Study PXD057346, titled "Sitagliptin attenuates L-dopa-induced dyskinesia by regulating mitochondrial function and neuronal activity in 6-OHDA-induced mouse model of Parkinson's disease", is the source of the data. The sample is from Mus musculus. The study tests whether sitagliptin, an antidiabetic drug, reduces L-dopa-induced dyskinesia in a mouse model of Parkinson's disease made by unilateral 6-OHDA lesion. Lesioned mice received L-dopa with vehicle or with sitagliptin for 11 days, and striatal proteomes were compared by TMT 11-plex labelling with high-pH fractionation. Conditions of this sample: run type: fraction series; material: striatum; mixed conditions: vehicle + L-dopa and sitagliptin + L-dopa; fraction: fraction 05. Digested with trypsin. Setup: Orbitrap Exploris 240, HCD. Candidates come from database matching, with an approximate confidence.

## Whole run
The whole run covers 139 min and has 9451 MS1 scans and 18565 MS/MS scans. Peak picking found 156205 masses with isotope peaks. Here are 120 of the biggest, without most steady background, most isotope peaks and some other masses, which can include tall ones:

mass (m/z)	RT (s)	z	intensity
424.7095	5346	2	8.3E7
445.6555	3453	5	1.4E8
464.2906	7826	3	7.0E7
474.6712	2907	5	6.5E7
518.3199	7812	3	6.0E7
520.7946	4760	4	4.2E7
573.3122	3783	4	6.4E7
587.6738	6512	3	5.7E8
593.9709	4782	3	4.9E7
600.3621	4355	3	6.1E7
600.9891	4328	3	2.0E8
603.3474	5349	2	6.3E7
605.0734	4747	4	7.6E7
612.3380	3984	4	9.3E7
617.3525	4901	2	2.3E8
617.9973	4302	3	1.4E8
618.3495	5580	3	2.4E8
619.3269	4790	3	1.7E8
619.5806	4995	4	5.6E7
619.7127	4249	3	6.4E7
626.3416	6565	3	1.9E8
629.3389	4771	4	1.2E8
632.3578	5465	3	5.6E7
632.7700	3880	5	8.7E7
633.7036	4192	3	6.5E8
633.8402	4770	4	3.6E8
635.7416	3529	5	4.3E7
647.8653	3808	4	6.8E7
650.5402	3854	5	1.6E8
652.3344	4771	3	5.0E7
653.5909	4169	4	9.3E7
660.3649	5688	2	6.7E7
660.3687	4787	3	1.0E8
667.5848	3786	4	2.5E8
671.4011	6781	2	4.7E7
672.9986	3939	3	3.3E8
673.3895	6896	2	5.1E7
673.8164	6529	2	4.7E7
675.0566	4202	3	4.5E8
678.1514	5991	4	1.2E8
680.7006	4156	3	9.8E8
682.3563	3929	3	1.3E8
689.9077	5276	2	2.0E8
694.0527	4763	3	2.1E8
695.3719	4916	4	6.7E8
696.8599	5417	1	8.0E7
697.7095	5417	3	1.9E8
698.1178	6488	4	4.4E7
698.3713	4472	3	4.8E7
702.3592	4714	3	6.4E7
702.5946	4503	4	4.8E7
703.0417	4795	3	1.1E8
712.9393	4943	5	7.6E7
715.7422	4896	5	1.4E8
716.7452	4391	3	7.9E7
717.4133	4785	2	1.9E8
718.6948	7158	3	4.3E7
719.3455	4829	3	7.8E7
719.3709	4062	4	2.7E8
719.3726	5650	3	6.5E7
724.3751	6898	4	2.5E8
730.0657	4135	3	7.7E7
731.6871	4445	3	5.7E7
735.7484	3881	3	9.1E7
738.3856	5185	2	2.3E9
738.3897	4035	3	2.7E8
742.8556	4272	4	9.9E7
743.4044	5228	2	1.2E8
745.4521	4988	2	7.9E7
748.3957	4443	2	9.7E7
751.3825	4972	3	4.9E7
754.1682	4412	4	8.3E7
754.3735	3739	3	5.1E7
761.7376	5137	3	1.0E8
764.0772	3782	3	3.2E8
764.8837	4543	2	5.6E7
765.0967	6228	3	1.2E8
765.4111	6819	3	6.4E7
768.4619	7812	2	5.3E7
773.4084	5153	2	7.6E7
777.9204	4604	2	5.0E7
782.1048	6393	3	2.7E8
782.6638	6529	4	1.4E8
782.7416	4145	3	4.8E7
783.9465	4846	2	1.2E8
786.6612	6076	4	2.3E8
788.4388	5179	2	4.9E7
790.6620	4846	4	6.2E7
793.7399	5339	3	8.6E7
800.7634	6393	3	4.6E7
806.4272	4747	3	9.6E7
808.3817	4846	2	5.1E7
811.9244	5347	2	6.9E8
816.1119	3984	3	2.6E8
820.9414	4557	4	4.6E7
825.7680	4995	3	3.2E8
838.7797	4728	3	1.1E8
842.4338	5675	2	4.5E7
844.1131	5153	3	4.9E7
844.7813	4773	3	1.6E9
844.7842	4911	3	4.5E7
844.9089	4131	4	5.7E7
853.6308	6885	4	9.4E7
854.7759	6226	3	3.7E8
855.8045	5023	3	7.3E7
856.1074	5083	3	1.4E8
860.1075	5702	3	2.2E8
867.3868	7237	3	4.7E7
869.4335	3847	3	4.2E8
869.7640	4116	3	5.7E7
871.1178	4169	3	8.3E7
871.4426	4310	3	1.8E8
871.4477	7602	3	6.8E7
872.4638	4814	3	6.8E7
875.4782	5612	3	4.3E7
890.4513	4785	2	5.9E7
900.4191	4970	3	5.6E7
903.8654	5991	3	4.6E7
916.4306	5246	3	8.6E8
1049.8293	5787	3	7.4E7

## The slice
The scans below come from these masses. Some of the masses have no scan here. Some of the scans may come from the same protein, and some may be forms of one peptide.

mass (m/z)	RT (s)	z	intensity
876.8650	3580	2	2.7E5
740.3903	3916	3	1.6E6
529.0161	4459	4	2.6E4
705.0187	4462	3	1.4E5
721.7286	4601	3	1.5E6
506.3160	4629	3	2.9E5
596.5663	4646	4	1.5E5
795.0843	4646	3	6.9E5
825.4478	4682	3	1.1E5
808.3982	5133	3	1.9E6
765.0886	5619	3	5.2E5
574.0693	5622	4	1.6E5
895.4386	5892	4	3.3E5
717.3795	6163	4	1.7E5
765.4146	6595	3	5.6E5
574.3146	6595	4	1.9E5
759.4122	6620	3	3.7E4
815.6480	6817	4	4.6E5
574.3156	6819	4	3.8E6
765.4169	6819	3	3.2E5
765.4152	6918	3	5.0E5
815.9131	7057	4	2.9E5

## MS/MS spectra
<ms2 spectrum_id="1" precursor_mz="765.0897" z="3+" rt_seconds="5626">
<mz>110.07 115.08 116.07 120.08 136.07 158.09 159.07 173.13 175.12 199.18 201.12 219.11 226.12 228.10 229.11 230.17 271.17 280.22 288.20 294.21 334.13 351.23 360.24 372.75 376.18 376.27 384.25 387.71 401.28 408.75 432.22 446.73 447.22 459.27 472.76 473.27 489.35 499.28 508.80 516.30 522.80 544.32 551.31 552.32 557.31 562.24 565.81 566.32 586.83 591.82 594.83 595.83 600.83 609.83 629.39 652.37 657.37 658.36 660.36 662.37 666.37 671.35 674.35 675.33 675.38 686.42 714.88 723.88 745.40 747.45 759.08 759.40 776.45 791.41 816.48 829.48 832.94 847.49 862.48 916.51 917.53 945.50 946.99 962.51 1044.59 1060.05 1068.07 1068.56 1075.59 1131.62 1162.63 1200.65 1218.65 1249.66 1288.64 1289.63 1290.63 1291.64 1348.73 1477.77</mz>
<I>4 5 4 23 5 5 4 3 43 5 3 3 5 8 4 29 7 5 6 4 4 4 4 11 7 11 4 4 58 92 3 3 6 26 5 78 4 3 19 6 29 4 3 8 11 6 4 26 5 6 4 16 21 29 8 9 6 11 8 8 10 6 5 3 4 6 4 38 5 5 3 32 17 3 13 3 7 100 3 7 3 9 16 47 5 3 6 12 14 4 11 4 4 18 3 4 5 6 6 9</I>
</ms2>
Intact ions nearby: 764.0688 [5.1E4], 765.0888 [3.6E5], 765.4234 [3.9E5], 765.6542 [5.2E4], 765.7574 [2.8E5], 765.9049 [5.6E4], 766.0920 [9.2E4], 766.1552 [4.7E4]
Candidate: (tmt)-K(tmt)NDEVSSLDAFLDLIR [99%]
From: Excitatory amino acid transporter 2 (Slc1a2, P43006)
Peak identities: imm F 120.08; y1-NH3 158.09; int(SL-CO) 173.13; y1 175.12; int(SL) 201.12; int(AF) 219.11; int(EV) 229.11; intact tag 230.17; y2-NH3 271.17; y2 288.20; b1++ 294.21; int(DAF) 334.13; b2++ 351.23; int(FLD) 376.18; y3-NH3 384.25; y3 401.28; b3++ 408.75; int(LDAF) 447.22; b4++ 473.27; y4-NH3 499.28; y4 516.30; b5++ 522.80; b6-H2O++ 557.31; b6++ 566.32; b7-H2O++ 600.83; b7++ 609.83; y5 629.39; b8-H2O++ 657.37; b8++ 666.37; b9-H2O++ 714.88; b9++ 723.88; p-H2O+++ 759.08; b10++ 759.40; y6 776.45; b3 816.48; y7-H2O 829.48; b11++ 832.94; y7 847.49; b13++ 946.99; y8 962.51; b5 1044.59; y9 1075.59; b6 1131.62; y10 1162.63; b7-H2O 1200.65; b7 1218.65; y11 1249.66; y12 1348.73; y13 1477.77

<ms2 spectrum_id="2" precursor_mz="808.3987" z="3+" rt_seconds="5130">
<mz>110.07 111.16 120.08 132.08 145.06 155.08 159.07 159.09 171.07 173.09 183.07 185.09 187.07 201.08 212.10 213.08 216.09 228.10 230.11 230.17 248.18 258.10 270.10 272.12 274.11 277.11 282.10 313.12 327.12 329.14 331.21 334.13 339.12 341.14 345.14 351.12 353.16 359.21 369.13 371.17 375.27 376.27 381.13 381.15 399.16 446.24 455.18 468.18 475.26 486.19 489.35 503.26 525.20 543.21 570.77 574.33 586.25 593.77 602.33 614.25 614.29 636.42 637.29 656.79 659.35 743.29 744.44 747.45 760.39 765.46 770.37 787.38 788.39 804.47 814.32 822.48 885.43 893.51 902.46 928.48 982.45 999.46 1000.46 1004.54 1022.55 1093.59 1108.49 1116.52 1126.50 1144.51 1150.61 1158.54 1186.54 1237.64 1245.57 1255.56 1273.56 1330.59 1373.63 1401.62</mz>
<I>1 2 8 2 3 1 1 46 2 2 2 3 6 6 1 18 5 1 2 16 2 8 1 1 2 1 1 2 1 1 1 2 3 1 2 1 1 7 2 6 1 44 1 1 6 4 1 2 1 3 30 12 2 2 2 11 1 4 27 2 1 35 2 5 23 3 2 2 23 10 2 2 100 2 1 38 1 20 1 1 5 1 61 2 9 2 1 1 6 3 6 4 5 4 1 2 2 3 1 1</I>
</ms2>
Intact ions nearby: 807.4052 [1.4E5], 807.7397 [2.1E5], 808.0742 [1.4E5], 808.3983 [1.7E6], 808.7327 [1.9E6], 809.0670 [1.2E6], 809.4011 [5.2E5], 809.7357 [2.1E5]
Candidate: (tmt)-ESGVGEPDWSGAEAGEFLK(tmt) [99%]
From: 182 kDa tankyrase-1-binding protein (Tnks1bp1, P58871)
Peak identities: imm F 120.08; int(SG) 145.06; int(GE-CO) 159.07; imm W 159.09; int(AE-CO) 173.09; int(AE-H2O) 183.07; int(PD-CO) 185.09; int(GE) 187.07; int(AE) 201.08; int(PD) 213.08; int(SGA) 216.09; intact tag 230.17; int(GAE) 258.10; int(AEA) 272.12; int(WS) 274.11; int(EF) 277.11; int(GAEA) 329.14; a1 331.21; int(GEF) 334.13; int(SGAE) 345.14; b1 359.21; y1 376.27; int(PDW) 399.16; b2 446.24; a3 475.26; int(PDWS) 486.19; y2 489.35; b3 503.26; int(PDWSG) 543.21; a4 574.33; b4 602.33; int(PDWSGA) 614.25; y3 636.42; b5 659.35; y4-H2O 747.45; a6 760.39; y4 765.46; b6-H2O 770.37; b6 788.39; y5-H2O 804.47; y5 822.48; b7 885.43; y6 893.51; b8-H2O 982.45; b8 1000.46; y7-H2O 1004.54; y7 1022.55; y8 1093.59; y9 1150.61; a9 1158.54; b9 1186.54; y10 1237.64; a10 1245.57; b10-H2O 1255.56; b10 1273.56; b11 1330.59; a12 1373.63; b12 1401.62

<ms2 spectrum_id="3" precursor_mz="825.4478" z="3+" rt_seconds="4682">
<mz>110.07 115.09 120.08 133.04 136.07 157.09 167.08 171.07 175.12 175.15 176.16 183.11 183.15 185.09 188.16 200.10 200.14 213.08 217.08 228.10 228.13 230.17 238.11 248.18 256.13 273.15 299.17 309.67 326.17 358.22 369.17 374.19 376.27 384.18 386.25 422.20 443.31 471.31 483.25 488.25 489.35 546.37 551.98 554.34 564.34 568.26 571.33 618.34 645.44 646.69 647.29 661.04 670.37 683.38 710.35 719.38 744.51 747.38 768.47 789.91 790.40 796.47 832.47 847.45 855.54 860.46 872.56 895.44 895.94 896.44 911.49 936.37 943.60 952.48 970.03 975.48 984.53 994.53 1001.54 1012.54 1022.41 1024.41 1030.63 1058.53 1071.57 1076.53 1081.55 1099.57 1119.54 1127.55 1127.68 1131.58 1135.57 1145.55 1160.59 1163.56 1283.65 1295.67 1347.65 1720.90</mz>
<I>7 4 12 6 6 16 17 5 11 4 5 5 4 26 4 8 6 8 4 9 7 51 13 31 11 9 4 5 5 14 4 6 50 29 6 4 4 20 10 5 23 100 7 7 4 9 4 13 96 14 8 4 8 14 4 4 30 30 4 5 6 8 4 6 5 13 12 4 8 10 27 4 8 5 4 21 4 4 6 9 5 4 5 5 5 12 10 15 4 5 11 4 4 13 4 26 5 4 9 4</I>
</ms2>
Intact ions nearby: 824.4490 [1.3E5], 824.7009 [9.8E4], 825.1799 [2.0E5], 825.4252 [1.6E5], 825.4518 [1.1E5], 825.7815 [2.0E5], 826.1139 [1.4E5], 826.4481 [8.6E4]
Candidate: (tmt)-QLM(ox)ELDTSPSPSAQVVGLK(tmt) [99%]
From: Oxysterol-binding protein-related protein 3 (Osbpl3, Q9DBS9)
Peak identities: int(VG) 157.09; int(SP-H2O) 167.08; int(SP) 185.09; int(AQ) 200.10; int(QV-CO) 200.14; int(DT) 217.08; int(QV) 228.13; intact tag 230.17; int(PSA-H2O) 238.11; int(PSA) 256.13; int(AQV) 299.17; b1 358.22; int(SPSP) 369.17; y1 376.27; int(PSAQ) 384.18; a2 443.31; b2 471.31; int(PSAQV) 483.25; y2 489.35; y3 546.37; b3-CH4SO 554.34; y9++ 564.34; int(PSPSAQ) 568.26; b3 618.34; y4 645.44; b4-CH4SO 683.38; a4 719.38; y5 744.51; b4 747.38; b5-CH4SO 796.47; a5 832.47; y6-NH3 855.54; b5 860.46; y6 872.56; b6-CH4SO 911.49; y7 943.60; b6 975.48; b7-CH4SO 1012.54; y8 1030.63; b7-H2O 1058.53; b7 1076.53; b8-CH4SO 1099.57; y9 1127.68; a8 1135.57; b8-H2O 1145.55; b8 1163.56; b10-CH4SO 1283.65; b10 1347.65

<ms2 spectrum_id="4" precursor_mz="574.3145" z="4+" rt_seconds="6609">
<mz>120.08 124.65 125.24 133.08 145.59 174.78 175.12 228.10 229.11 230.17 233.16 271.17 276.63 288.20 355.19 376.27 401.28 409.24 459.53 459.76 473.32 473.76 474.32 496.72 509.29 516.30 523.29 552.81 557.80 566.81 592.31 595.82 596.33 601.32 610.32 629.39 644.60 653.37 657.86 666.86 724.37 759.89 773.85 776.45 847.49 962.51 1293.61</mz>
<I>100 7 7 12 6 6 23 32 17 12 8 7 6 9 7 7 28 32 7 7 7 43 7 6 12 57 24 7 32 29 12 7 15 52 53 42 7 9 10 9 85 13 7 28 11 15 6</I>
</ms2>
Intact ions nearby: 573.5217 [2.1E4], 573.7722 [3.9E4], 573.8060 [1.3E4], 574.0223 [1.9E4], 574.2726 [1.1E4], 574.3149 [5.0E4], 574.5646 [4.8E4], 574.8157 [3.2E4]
Against scan 1, the neutral mass is about 0.98 Da heavier. Shared peaks include that scan's y1, y2, y3, y4, y5, y6, y7 and y8. Moved by the same mass, divided by the ion's charge: that scan's b3++ to 409.24, b4++ to 473.76, b5++ to 523.29, b6++ to 566.81, b7++ to 610.32.
Candidate: (tmt)-K(tmt)N(deam)DEVSSLDAFLDLIR [95%]
From: Excitatory amino acid transporter 2 (Slc1a2, P43006)
Peak identities: imm F 120.08; y1 175.12; int(EV) 229.11; intact tag 230.17; y2-NH3 271.17; y2 288.20; y3 401.28; b3++ 409.24; b4++ 473.76; y4 516.30; b5++ 523.29; b6-H2O++ 557.80; b6++ 566.81; b7-H2O++ 601.32; b7++ 610.32; y5 629.39; b8-H2O++ 657.86; b8++ 666.86; b9++ 724.37; b10++ 759.89; y6 776.45; y7 847.49; y8 962.51

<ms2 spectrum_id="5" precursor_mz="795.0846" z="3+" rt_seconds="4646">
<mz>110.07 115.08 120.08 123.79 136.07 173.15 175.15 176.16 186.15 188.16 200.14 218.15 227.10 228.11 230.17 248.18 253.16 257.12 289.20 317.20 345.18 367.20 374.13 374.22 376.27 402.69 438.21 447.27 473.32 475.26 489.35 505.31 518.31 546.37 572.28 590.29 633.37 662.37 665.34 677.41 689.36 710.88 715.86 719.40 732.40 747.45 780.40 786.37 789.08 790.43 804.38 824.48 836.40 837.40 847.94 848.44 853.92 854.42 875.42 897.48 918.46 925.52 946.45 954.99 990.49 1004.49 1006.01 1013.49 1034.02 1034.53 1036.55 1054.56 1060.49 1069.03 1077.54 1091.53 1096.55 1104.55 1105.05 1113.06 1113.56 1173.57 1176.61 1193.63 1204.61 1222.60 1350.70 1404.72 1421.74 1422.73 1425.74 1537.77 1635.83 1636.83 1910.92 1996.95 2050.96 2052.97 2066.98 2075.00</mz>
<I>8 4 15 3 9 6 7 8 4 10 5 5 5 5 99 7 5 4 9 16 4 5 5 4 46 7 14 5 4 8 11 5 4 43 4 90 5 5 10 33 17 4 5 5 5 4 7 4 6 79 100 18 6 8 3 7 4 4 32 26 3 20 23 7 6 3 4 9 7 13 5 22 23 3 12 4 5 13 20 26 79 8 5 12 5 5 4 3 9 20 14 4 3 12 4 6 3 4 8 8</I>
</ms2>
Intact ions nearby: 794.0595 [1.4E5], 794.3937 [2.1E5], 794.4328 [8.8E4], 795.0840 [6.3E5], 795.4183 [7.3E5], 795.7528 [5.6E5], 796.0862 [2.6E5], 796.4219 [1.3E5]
Candidate: (tmt)-SGTDVDAANLRETFMGLK(tmt) [99%]
From: Caspase-3 (Casp3, P70677)
Peak identities: imm F 120.08; intact tag 230.17; int(AAN) 257.12; a1 289.20; b1 317.20; b2 374.22; y1 376.27; a3 447.27; b3 475.26; y2 489.35; y3 546.37; b4-H2O 572.28; b4 590.29; y9++ 662.37; b11++ 665.34; y4 677.41; b5 689.36; y10-NH3++ 710.88; y10++ 719.40; b6-H2O 786.37; p-H2O+++ 789.08; y12++ 790.43; b6 804.38; y5 824.48; y13++ 847.94; y13++ isotope 848.44; b14++ 853.92; b14++ isotope 854.42; b7 875.42; y14++ 897.48; a8 918.46; y6 925.52; b8 946.45; y15++ 954.99; b17++ 1004.49; y17++ 1034.02; y17++ isotope 1034.53; y7-H2O 1036.55; y7 1054.56; b9 1060.49; b10 1173.57; y8-NH3 1193.63

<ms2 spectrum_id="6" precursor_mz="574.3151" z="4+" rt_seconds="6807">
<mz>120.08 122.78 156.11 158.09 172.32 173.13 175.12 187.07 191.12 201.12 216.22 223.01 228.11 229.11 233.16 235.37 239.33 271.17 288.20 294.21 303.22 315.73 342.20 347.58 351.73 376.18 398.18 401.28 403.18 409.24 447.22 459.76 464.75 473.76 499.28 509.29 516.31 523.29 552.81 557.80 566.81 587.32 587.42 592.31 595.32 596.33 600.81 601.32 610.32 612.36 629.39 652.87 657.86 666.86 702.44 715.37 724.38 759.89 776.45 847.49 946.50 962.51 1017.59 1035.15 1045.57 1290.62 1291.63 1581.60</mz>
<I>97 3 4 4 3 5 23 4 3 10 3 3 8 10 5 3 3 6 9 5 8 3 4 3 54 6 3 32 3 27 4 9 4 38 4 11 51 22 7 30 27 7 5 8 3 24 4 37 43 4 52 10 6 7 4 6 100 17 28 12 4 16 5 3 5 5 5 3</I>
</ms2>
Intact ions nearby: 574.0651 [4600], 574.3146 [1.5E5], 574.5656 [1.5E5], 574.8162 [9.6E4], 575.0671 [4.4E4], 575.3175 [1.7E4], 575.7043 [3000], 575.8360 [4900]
Same precursor as scan 4, but 3 min later. Recurring here: scan 4's y1, y2, y3, y4, y5, y6, y7 and y8.
Candidate: (tmt)-K(tmt)N(deam)DEVSSLDAFLDLIR [99%]
From: Excitatory amino acid transporter 2 (Slc1a2, P43006)
Peak identities: imm F 120.08; y1-NH3 158.09; int(SL-CO) 173.13; y1 175.12; int(DA) 187.07; int(SL) 201.12; int(EV) 229.11; y2-NH3 271.17; y2 288.20; b1++ 294.21; int(LDL) 342.20; b2++ 351.73; int(FLD) 376.18; y3 401.28; int(EVSS) 403.18; b3++ 409.24; int(LDAF) 447.22; b4-H2O++ 464.75; b4++ 473.76; y4-NH3 499.28; y4 516.31; b5++ 523.29; b6-H2O++ 557.80; b6++ 566.81; b1 587.42; b7-H2O++ 601.32; b7++ 610.32; y5-NH3 612.36; y5 629.39; b8-H2O++ 657.86; b8++ 666.86; b2 702.44; b9-H2O++ 715.37; b9++ 724.38; b10++ 759.89; y6 776.45; y7 847.49; b4 946.50; y8 962.51; b5 1045.57

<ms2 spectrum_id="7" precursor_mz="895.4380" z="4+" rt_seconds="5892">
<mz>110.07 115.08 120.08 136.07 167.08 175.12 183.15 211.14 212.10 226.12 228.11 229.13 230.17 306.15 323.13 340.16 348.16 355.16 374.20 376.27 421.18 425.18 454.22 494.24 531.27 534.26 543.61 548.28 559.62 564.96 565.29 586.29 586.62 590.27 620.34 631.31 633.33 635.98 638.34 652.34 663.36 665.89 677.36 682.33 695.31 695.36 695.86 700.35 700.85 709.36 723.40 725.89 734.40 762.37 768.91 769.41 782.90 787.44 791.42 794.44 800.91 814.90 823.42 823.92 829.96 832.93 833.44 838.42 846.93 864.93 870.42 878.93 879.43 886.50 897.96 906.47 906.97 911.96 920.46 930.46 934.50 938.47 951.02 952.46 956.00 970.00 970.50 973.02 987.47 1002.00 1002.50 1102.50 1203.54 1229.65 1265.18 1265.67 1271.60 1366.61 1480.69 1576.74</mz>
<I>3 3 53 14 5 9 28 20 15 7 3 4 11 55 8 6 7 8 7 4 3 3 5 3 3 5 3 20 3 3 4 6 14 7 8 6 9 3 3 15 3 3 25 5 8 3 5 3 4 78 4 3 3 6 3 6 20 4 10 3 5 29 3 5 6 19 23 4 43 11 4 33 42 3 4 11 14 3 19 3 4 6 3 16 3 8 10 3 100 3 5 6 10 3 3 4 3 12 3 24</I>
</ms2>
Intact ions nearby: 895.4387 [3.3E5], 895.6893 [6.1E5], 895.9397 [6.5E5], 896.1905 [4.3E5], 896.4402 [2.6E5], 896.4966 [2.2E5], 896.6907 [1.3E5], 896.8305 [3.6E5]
Candidate: (tmt)-SSSGM(ox)PIRIENPNQFVPLYTDPQEVLDMR [99%]
From: Beta-adducin (Add2, Q9QYB8)
Peak identities: imm F 120.08; imm Y 136.07; y1 175.12; int(PI-CO) 183.15; int(PI) 211.14; int(NP) 212.10; int(PQ) 226.12; intact tag 230.17; y2 306.15; int(PNQ) 340.16; int(PQE) 355.16; int(PLY) 374.20; y3 421.18; int(IENP) 454.22; y8++ 494.24; b8++ 531.27; y4 534.26; b4 548.28; int(PNQFV) 586.29; int(PLYTD) 590.27; b5-CH4SO 631.31; y5 633.33; b10++ 652.34; int(PQEVLD) 682.33; b5 695.31; b11-H2O++ 700.35; b11-NH3++ 700.85; b11++ 709.36; int(PIRIEN) 723.40; y6 762.37; b13++ 814.90; b14-NH3++ 870.42; b14++ 878.93; p-CH4SO++++ 879.43; b15++ 952.46; y8 987.47; b16++ 1002.00; b16++ isotope 1002.50; y9 1102.50; y10 1203.54; y11 1366.61; y13 1576.74

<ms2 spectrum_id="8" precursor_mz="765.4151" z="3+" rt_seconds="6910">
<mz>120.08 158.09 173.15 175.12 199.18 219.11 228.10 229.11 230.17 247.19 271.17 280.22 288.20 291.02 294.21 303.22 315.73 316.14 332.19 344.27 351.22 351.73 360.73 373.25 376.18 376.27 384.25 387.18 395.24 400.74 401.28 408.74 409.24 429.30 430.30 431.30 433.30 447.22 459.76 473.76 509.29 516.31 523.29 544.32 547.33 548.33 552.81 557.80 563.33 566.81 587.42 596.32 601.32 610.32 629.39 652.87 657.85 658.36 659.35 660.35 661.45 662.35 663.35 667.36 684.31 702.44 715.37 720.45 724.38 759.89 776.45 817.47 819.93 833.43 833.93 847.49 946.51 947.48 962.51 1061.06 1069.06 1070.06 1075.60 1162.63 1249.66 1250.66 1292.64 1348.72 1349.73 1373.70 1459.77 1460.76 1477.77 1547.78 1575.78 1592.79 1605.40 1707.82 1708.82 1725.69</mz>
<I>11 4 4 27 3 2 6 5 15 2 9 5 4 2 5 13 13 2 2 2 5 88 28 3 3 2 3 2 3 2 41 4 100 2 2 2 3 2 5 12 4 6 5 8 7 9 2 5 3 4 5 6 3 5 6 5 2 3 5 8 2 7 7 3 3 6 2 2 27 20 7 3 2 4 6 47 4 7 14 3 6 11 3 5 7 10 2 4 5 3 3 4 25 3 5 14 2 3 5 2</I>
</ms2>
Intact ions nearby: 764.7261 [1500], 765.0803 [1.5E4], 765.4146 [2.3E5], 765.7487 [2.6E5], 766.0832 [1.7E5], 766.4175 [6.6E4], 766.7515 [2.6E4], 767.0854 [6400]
The same neutral mass as scan 4, in a different charge state, but 5 min later. Recurring here: scan 4's y1, y2, y3, y4, y5, y6, y7 and y8.
Candidate: (tmt)-K(tmt)N(deam)DEVSSLDAFLDLIR [99%]
From: Excitatory amino acid transporter 2 (Slc1a2, P43006)
Peak identities: imm F 120.08; y1-NH3 158.09; y1 175.12; int(AF) 219.11; int(EV) 229.11; intact tag 230.17; y2-NH3 271.17; y2 288.20; b1++ 294.21; int(EVS) 316.14; int(AFL) 332.19; b2++ 351.73; int(FLD) 376.18; y3-NH3 384.25; int(SLDA) 387.18; y3 401.28; b3++ 409.24; int(LDAF) 447.22; b4++ 473.76; y4 516.31; b5++ 523.29; b6-H2O++ 557.80; b6++ 566.81; b1 587.42; b7-H2O++ 601.32; b7++ 610.32; y5 629.39; b8-H2O++ 657.85; b8-H2O++ isotope 658.36; b2 702.44; b9-H2O++ 715.37; b9++ 724.38; b10++ 759.89; y6 776.45; b3 817.47; b11++ 833.43; b11++ isotope 833.93; y7 847.49; b4 946.51; b13++ 947.48; y8 962.51; y9 1075.60; y10 1162.63; y11 1249.66; y11 isotope 1250.66; y12 1348.72; y12 isotope 1349.73; y13-H2O 1459.77; y13-H2O isotope 1460.76; y13 1477.77; y14-NH3 1575.78; y14 1592.79; y15 1707.82; y15 isotope 1708.82

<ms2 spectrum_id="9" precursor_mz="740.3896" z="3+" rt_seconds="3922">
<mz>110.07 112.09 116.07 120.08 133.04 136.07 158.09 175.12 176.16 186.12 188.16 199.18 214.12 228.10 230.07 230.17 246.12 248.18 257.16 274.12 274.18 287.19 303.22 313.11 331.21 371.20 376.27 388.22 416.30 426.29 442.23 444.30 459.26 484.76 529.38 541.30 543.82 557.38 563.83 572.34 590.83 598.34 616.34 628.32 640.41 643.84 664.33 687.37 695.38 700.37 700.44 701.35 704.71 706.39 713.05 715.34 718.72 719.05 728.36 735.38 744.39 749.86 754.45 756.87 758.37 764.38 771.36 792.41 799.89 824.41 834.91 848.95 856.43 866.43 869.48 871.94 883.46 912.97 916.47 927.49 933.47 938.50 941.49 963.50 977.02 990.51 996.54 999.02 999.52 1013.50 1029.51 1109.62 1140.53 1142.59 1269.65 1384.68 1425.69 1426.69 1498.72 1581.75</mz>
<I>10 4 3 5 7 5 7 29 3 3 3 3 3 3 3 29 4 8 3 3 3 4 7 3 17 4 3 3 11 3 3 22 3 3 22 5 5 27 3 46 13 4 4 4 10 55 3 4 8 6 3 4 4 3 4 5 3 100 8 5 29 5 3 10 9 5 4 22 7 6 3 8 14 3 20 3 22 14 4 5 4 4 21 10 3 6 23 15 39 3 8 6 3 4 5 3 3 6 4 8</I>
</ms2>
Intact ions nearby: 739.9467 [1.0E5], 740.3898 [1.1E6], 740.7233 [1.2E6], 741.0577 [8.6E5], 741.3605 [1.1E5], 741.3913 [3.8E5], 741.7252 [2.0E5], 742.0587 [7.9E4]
Candidate: (tmt)-TIIM(ox)NDC(cam)IIRGDLANVR [99%]
From: Dynactin subunit 5 (Dctn5, Q9QZB9)
Peak identities: imm R-NH3 112.09; imm C(cam) 133.04; y1-NH3 158.09; y1 175.12; int(NV-CO) 186.12; int(NV) 214.12; int(ND) 230.07; intact tag 230.17; int(C(cam)I-CO) 246.12; y2-NH3 257.16; int(C(cam)I) 274.12; y2 274.18; a1 303.22; b1 331.21; y3-NH3 371.20; y3 388.22; a2 416.30; b2-H2O 426.29; y4-NH3 442.23; b2 444.30; y4 459.26; a3 529.38; b3 557.38; y10++ 563.83; y5 572.34; b4-CH4SO 640.41; y11++ 643.84; y6 687.37; y12++ 701.35; p-CH4SO+++ 719.05; y7 744.39; y13-NH3++ 749.86; b5-CH4SO 754.45; y13++ 758.37; b12++ 824.41; b6-CH4SO 869.48; b13-H2O++ 871.94; y8-NH3 883.46; b14++ 916.47; b6 933.47; y9-NH3 996.54; b7-CH4SO 1029.51; y10-NH3 1109.62; b8-CH4SO 1142.59; y11-NH3 1269.65; y12-NH3 1384.68; y13-NH3 1498.72

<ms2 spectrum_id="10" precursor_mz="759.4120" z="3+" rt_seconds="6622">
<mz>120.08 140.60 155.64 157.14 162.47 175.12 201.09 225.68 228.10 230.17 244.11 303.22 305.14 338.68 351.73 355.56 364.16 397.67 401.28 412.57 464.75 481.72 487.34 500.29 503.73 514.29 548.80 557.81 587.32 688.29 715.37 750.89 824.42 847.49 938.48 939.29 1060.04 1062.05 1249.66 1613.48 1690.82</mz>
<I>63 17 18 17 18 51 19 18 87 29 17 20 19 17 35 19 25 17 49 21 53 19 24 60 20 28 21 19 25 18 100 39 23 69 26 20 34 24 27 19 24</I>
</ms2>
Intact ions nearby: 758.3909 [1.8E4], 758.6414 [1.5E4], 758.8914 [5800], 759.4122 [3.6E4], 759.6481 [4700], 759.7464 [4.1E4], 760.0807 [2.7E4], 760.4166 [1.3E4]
Against scan 1, the neutral mass is about 17.03 Da lighter. The peaks in common include scan 1's y1, y3, y7 and y11. Shifted by that mass, divided by the ion's charge: that scan's b4++ to 464.75, b5++ to 514.29, b6++ to 557.81, b9++ to 715.37, b10++ to 750.89.
Candidate: (tmt)-K(tmt)N(-nh3)DEVSSLDAFLDLIR [70%]
From: Excitatory amino acid transporter 2 (Slc1a2, P43006), if the peptide is right
Peak identities: imm F 120.08; y1 175.12; intact tag 230.17; y3 401.28; b4++ 464.75; b5++ 514.29; b6-H2O++ 548.80; b6++ 557.81; b9++ 715.37; b10++ 750.89; b11++ 824.42; y7 847.49; b13++ 938.48; y11 1249.66

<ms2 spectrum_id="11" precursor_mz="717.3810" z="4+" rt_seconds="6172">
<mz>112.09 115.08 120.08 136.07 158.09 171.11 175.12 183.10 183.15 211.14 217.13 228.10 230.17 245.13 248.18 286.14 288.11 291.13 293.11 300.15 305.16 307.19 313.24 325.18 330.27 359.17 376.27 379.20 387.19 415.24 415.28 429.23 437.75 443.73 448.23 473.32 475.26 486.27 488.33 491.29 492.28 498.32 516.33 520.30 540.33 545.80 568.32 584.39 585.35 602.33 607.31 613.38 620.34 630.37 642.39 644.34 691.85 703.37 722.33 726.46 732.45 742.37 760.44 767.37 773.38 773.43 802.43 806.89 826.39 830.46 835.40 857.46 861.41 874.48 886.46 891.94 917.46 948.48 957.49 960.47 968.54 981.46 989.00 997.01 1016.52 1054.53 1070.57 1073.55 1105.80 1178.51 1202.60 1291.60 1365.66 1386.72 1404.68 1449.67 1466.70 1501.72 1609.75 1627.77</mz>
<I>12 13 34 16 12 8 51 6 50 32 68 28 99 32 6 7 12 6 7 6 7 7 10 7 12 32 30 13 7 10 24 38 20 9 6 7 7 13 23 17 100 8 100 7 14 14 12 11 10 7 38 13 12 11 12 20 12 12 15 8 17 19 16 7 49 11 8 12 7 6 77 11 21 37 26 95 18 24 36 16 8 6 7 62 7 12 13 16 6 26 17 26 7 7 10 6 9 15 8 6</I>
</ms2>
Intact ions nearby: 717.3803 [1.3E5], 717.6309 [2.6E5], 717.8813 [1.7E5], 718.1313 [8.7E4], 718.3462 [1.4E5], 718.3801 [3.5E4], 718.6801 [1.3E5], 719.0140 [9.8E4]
Candidate: TGK(tmt)PFNPLLGETYELVRDDLGFR [99%]
From: Oxysterol-binding protein-related protein 1 (Osbpl1a, Q91XL9)
Peak identities: imm R-NH3 112.09; imm F 120.08; imm Y 136.07; y1-NH3 158.09; int(LG) 171.11; y1 175.12; int(PL-CO) 183.15; int(PL) 211.14; int(PF-CO) 217.13; intact tag 230.17; int(PF) 245.13; int(DLG) 286.14; int(GET) 288.11; int(YE) 293.11; int(LGE) 300.15; y2-NH3 305.16; b4++ 307.19; int(NPL) 325.18; int(PFN) 359.17; y3 379.20; int(GK(tmt)) 415.28; b6-NH3++ 429.23; b6++ 437.75; y4-NH3 475.26; b7++ 486.27; a3 488.33; y4 492.28; b3-H2O 498.32; b3 516.33; y9++ 545.80; y5 607.31; b4 613.38; y11++ 691.85; y6 722.33; a5 732.45; y12++ 742.37; b5 760.44; y13++ 806.89; y14-H2O++ 826.39; y14++ 835.40; b6-NH3 857.46; y7-NH3 861.41; b6 874.48; y15++ 891.94; y16++ 948.48; y8-NH3 960.47; y17++ 997.01; y9-NH3 1073.55; y10-NH3 1202.60; y11-NH3 1365.66; y12-NH3 1466.70

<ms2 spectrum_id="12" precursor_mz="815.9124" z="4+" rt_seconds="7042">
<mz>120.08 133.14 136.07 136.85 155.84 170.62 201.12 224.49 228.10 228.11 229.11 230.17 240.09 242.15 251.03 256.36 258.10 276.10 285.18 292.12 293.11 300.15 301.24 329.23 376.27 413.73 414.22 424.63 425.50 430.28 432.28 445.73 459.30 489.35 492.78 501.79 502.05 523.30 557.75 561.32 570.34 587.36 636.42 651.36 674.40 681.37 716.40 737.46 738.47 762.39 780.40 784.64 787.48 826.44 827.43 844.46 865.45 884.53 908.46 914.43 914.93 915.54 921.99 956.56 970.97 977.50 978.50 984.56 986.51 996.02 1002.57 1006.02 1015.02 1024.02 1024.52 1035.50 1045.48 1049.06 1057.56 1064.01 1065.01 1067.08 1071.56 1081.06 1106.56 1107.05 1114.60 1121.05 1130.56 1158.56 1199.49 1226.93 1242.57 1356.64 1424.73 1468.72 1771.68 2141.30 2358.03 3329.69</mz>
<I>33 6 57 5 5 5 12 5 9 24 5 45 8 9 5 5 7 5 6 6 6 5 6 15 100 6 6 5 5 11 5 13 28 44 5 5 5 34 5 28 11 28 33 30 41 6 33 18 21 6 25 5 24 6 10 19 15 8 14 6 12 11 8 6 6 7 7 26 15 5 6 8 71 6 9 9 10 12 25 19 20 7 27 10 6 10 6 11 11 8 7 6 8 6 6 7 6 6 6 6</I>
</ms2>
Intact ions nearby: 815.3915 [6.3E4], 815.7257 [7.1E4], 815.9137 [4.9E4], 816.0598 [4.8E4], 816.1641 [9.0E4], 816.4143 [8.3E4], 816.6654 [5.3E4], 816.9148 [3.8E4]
Candidate: (tmt)-VTMILQSPS(ph)FREELEGLIQEQM(ox)K(tmt) [65%]; else (tmt)-VTMILQS(ph)PSFREELEGLIQEQM(ox)K(tmt) [30%]
From: Beta-adducin (Add2, Q9QYB8)
Peak identities (first sequence): imm F 120.08; intact tag 230.17; int(QE-H2O) 240.09; int(LQ) 242.15; int(QE) 258.10; int(QM(ox)) 276.10; int(LEG) 300.15; a1 301.24; b1 329.23; y1 376.27; b2 430.28; y5-H2O++ 445.73; y2-CH4SO 459.30; y2 523.30; b3 561.32; y3-CH4SO 587.36; y3 651.36; b4 674.40; y4-CH4SO 716.40; y4-H2O 762.39; y4 780.40; b5 787.48; y5-CH4SO 844.46; b13-H3PO4++ 865.45; y5 908.46; b13++ 914.43; b13++ isotope 914.93; b6 915.54; b14-H3PO4++ 921.99; b14++ 970.97; b7-H2O 984.56; b15-H3PO4++ 986.51; b7 1002.57; b16-H3PO4++ 1015.02; b15++ 1035.50; b16++ 1064.01; b17-H3PO4++ 1071.56

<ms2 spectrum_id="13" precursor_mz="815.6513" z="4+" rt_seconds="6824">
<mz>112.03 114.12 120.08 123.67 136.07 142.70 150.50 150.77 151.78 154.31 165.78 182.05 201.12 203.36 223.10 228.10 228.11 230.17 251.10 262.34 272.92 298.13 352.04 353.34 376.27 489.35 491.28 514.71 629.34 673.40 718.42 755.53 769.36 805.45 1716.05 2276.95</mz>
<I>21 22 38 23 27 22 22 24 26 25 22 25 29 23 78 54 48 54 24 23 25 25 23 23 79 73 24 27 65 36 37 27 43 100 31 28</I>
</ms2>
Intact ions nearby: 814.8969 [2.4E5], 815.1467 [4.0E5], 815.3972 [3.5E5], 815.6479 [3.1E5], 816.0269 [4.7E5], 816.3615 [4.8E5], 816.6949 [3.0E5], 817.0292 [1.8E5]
Candidate: no peptide assigned

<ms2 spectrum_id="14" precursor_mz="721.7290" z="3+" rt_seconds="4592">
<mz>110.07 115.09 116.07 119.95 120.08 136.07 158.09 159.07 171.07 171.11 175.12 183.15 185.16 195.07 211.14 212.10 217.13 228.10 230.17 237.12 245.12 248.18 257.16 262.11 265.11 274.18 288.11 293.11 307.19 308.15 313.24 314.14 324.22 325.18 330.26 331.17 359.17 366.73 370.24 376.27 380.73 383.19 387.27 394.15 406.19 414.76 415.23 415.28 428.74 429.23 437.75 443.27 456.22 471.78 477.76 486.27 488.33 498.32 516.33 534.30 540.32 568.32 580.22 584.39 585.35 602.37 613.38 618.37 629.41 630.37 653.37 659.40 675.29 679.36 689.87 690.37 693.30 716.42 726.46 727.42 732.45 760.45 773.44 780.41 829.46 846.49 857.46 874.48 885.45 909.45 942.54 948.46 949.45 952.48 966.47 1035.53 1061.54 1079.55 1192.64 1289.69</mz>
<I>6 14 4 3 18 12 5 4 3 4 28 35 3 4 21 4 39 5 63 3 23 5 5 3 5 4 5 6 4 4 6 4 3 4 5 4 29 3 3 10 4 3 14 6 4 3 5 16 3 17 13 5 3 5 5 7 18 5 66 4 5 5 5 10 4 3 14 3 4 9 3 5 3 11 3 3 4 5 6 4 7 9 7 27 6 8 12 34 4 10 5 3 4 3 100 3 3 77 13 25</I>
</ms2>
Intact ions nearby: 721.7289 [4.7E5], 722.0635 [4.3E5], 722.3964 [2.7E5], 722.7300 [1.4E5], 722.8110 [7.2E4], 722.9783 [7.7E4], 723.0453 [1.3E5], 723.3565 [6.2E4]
Relative to scan 11, this peptide measures about 703.33 Da lighter. Recurring here: scan 11's b3, b4, b4++, b5, b6, b6++, b7++ and y1.
Candidate: TGK(tmt)PFNPLLGETYELVR [99%]
From: Oxysterol-binding protein-related protein 1 (Osbpl1a, Q91XL9)
Peak identities: imm F 120.08; imm Y 136.07; y1-NH3 158.09; b2 159.07; int(LG) 171.11; y1 175.12; int(PL-CO) 183.15; int(PL) 211.14; int(NP) 212.10; int(PF-CO) 217.13; intact tag 230.17; int(TY-CO) 237.12; int(PF) 245.12; y2-NH3 257.16; int(FN) 262.11; int(TY) 265.11; y2 274.18; int(GET) 288.11; int(YE) 293.11; b4++ 307.19; int(PLL) 324.22; int(NPL) 325.18; int(PFN) 359.17; y3-NH3 370.24; b5++ 380.73; y3 387.27; int(ETY) 394.15; int(YEL) 406.19; int(GK(tmt)) 415.28; b6-H2O++ 428.74; b6-NH3++ 429.23; b6++ 437.75; int(PFNP) 456.22; b7-NH3++ 477.76; b7++ 486.27; a3 488.33; b3-H2O 498.32; b3 516.33; b8-NH3++ 534.30; int(K(tmt)PF) 602.37; b4 613.38; int(GK(tmt)PF) 659.40; y5 679.36; int(K(tmt)PFN) 716.42; a5 732.45; b5 760.45; y6 780.41; a6 846.49; b6-NH3 857.46; b6 874.48; y7 909.45; y8-H2O 948.46; y8-NH3 949.45; y8 966.47; y9-H2O 1061.54; y9 1079.55; y10 1192.64; y11 1289.69

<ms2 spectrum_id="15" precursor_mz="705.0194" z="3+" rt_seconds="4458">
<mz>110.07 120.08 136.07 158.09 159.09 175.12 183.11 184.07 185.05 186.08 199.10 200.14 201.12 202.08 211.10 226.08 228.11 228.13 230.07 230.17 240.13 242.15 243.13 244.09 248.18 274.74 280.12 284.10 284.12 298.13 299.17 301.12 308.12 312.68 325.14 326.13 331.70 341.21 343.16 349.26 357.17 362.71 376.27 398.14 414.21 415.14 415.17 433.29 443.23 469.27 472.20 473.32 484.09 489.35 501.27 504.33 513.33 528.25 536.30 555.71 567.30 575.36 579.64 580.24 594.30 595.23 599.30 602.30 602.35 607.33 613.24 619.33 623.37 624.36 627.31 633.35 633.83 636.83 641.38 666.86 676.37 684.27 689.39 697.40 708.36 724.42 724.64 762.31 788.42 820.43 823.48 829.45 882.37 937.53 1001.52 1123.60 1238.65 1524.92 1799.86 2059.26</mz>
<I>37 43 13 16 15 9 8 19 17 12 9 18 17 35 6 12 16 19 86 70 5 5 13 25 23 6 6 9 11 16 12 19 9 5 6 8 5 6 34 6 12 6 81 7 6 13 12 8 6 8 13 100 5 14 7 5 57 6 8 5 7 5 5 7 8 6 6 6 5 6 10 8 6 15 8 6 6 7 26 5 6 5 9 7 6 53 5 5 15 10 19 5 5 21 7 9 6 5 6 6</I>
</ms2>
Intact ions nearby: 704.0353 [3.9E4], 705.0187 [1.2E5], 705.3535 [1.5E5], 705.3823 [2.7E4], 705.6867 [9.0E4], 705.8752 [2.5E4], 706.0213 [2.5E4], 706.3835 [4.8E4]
Candidate: NDIENILNWNVM(ox)QHK(tmt) [99%]
From: Cytoplasmic aconitate hydratase (Aco1, P28271)
Peak identities: imm H 110.07; imm W 159.09; a2 202.08; b2 230.07; intact tag 230.17; y3-NH3++ 312.68; b3-H2O 325.14; b3-NH3 326.13; int(NIL) 341.21; b3 343.16; int(IEN) 357.17; y1 376.27; int(LNW) 414.21; int(NWN) 415.17; y6-CH4SO++ 469.27; b4 472.20; y6++ 501.27; y2 513.33; int(LNWN) 528.25; y7++ 594.30; y3-H2O 623.37; y3-NH3 624.36; y3 641.38; y4-CH4SO 724.42; y4 788.42; y5-CH4SO 823.48; y6-CH4SO 937.53; y6 1001.52; y7-CH4SO 1123.60

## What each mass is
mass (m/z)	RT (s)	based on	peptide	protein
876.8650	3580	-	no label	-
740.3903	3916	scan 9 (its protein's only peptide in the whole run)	(tmt)-TIIM(ox)NDC(cam)IIRGDLANVR	Dctn5 (rests on one peptide)
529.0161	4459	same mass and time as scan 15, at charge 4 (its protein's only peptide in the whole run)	NDIENILNWNVM(ox)QHK(tmt)	Aco1 (rests on one peptide)
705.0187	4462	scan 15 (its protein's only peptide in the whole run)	NDIENILNWNVM(ox)QHK(tmt)	Aco1 (rests on one peptide)
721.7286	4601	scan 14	TGK(tmt)PFNPLLGETYELVR	Osbpl1a
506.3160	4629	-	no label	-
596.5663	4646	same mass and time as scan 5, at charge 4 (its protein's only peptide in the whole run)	(tmt)-SGTDVDAANLRETFMGLK(tmt)	Casp3 (rests on one peptide)
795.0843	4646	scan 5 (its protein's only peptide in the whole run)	(tmt)-SGTDVDAANLRETFMGLK(tmt)	Casp3 (rests on one peptide)
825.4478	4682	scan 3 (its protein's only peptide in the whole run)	(tmt)-QLM(ox)ELDTSPSPSAQVVGLK(tmt)	Osbpl3 (rests on one peptide)
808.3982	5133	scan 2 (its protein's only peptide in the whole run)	(tmt)-ESGVGEPDWSGAEAGEFLK(tmt)	Tnks1bp1 (rests on one peptide)
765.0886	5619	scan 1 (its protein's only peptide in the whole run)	(tmt)-K(tmt)NDEVSSLDAFLDLIR	Slc1a2 (rests on one peptide)
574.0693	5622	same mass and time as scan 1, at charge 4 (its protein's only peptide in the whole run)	(tmt)-K(tmt)NDEVSSLDAFLDLIR	Slc1a2 (rests on one peptide)
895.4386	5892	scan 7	(tmt)-SSSGM(ox)PIRIENPNQFVPLYTDPQEVLDMR	Add2
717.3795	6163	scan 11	TGK(tmt)PFNPLLGETYELVRDDLGFR	Osbpl1a
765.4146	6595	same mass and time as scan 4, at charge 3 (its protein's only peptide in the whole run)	(tmt)-K(tmt)N(deam)DEVSSLDAFLDLIR	Slc1a2 (rests on one peptide)
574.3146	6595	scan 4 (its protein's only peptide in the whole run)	(tmt)-K(tmt)N(deam)DEVSSLDAFLDLIR	Slc1a2 (rests on one peptide)
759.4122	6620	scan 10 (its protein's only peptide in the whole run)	(tmt)-K(tmt)N(-nh3)DEVSSLDAFLDLIR (uncertain)	Slc1a2, if the peptide is right (rests on one peptide)
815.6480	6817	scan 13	no label	-
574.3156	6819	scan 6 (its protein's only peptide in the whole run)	(tmt)-K(tmt)N(deam)DEVSSLDAFLDLIR	Slc1a2 (rests on one peptide)
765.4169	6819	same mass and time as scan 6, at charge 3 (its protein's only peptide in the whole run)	(tmt)-K(tmt)N(deam)DEVSSLDAFLDLIR	Slc1a2 (rests on one peptide)
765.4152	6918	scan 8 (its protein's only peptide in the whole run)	(tmt)-K(tmt)N(deam)DEVSSLDAFLDLIR	Slc1a2 (rests on one peptide)
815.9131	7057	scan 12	(tmt)-VTMILQSPS(ph)FREELEGLIQEQM(ox)K(tmt) (site uncertain)	Add2

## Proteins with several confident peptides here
- Scans 7 and 12: 2 peptides of Beta-adducin (Add2, Q9QYB8). These scans cover residues 54-76 and 471-499 of its 725 residues.
- Scans 11 and 14: 2 peptides of Oxysterol-binding protein-related protein 1 (Osbpl1a, Q91XL9). These scans cover residues 621-643 of its 950 residues.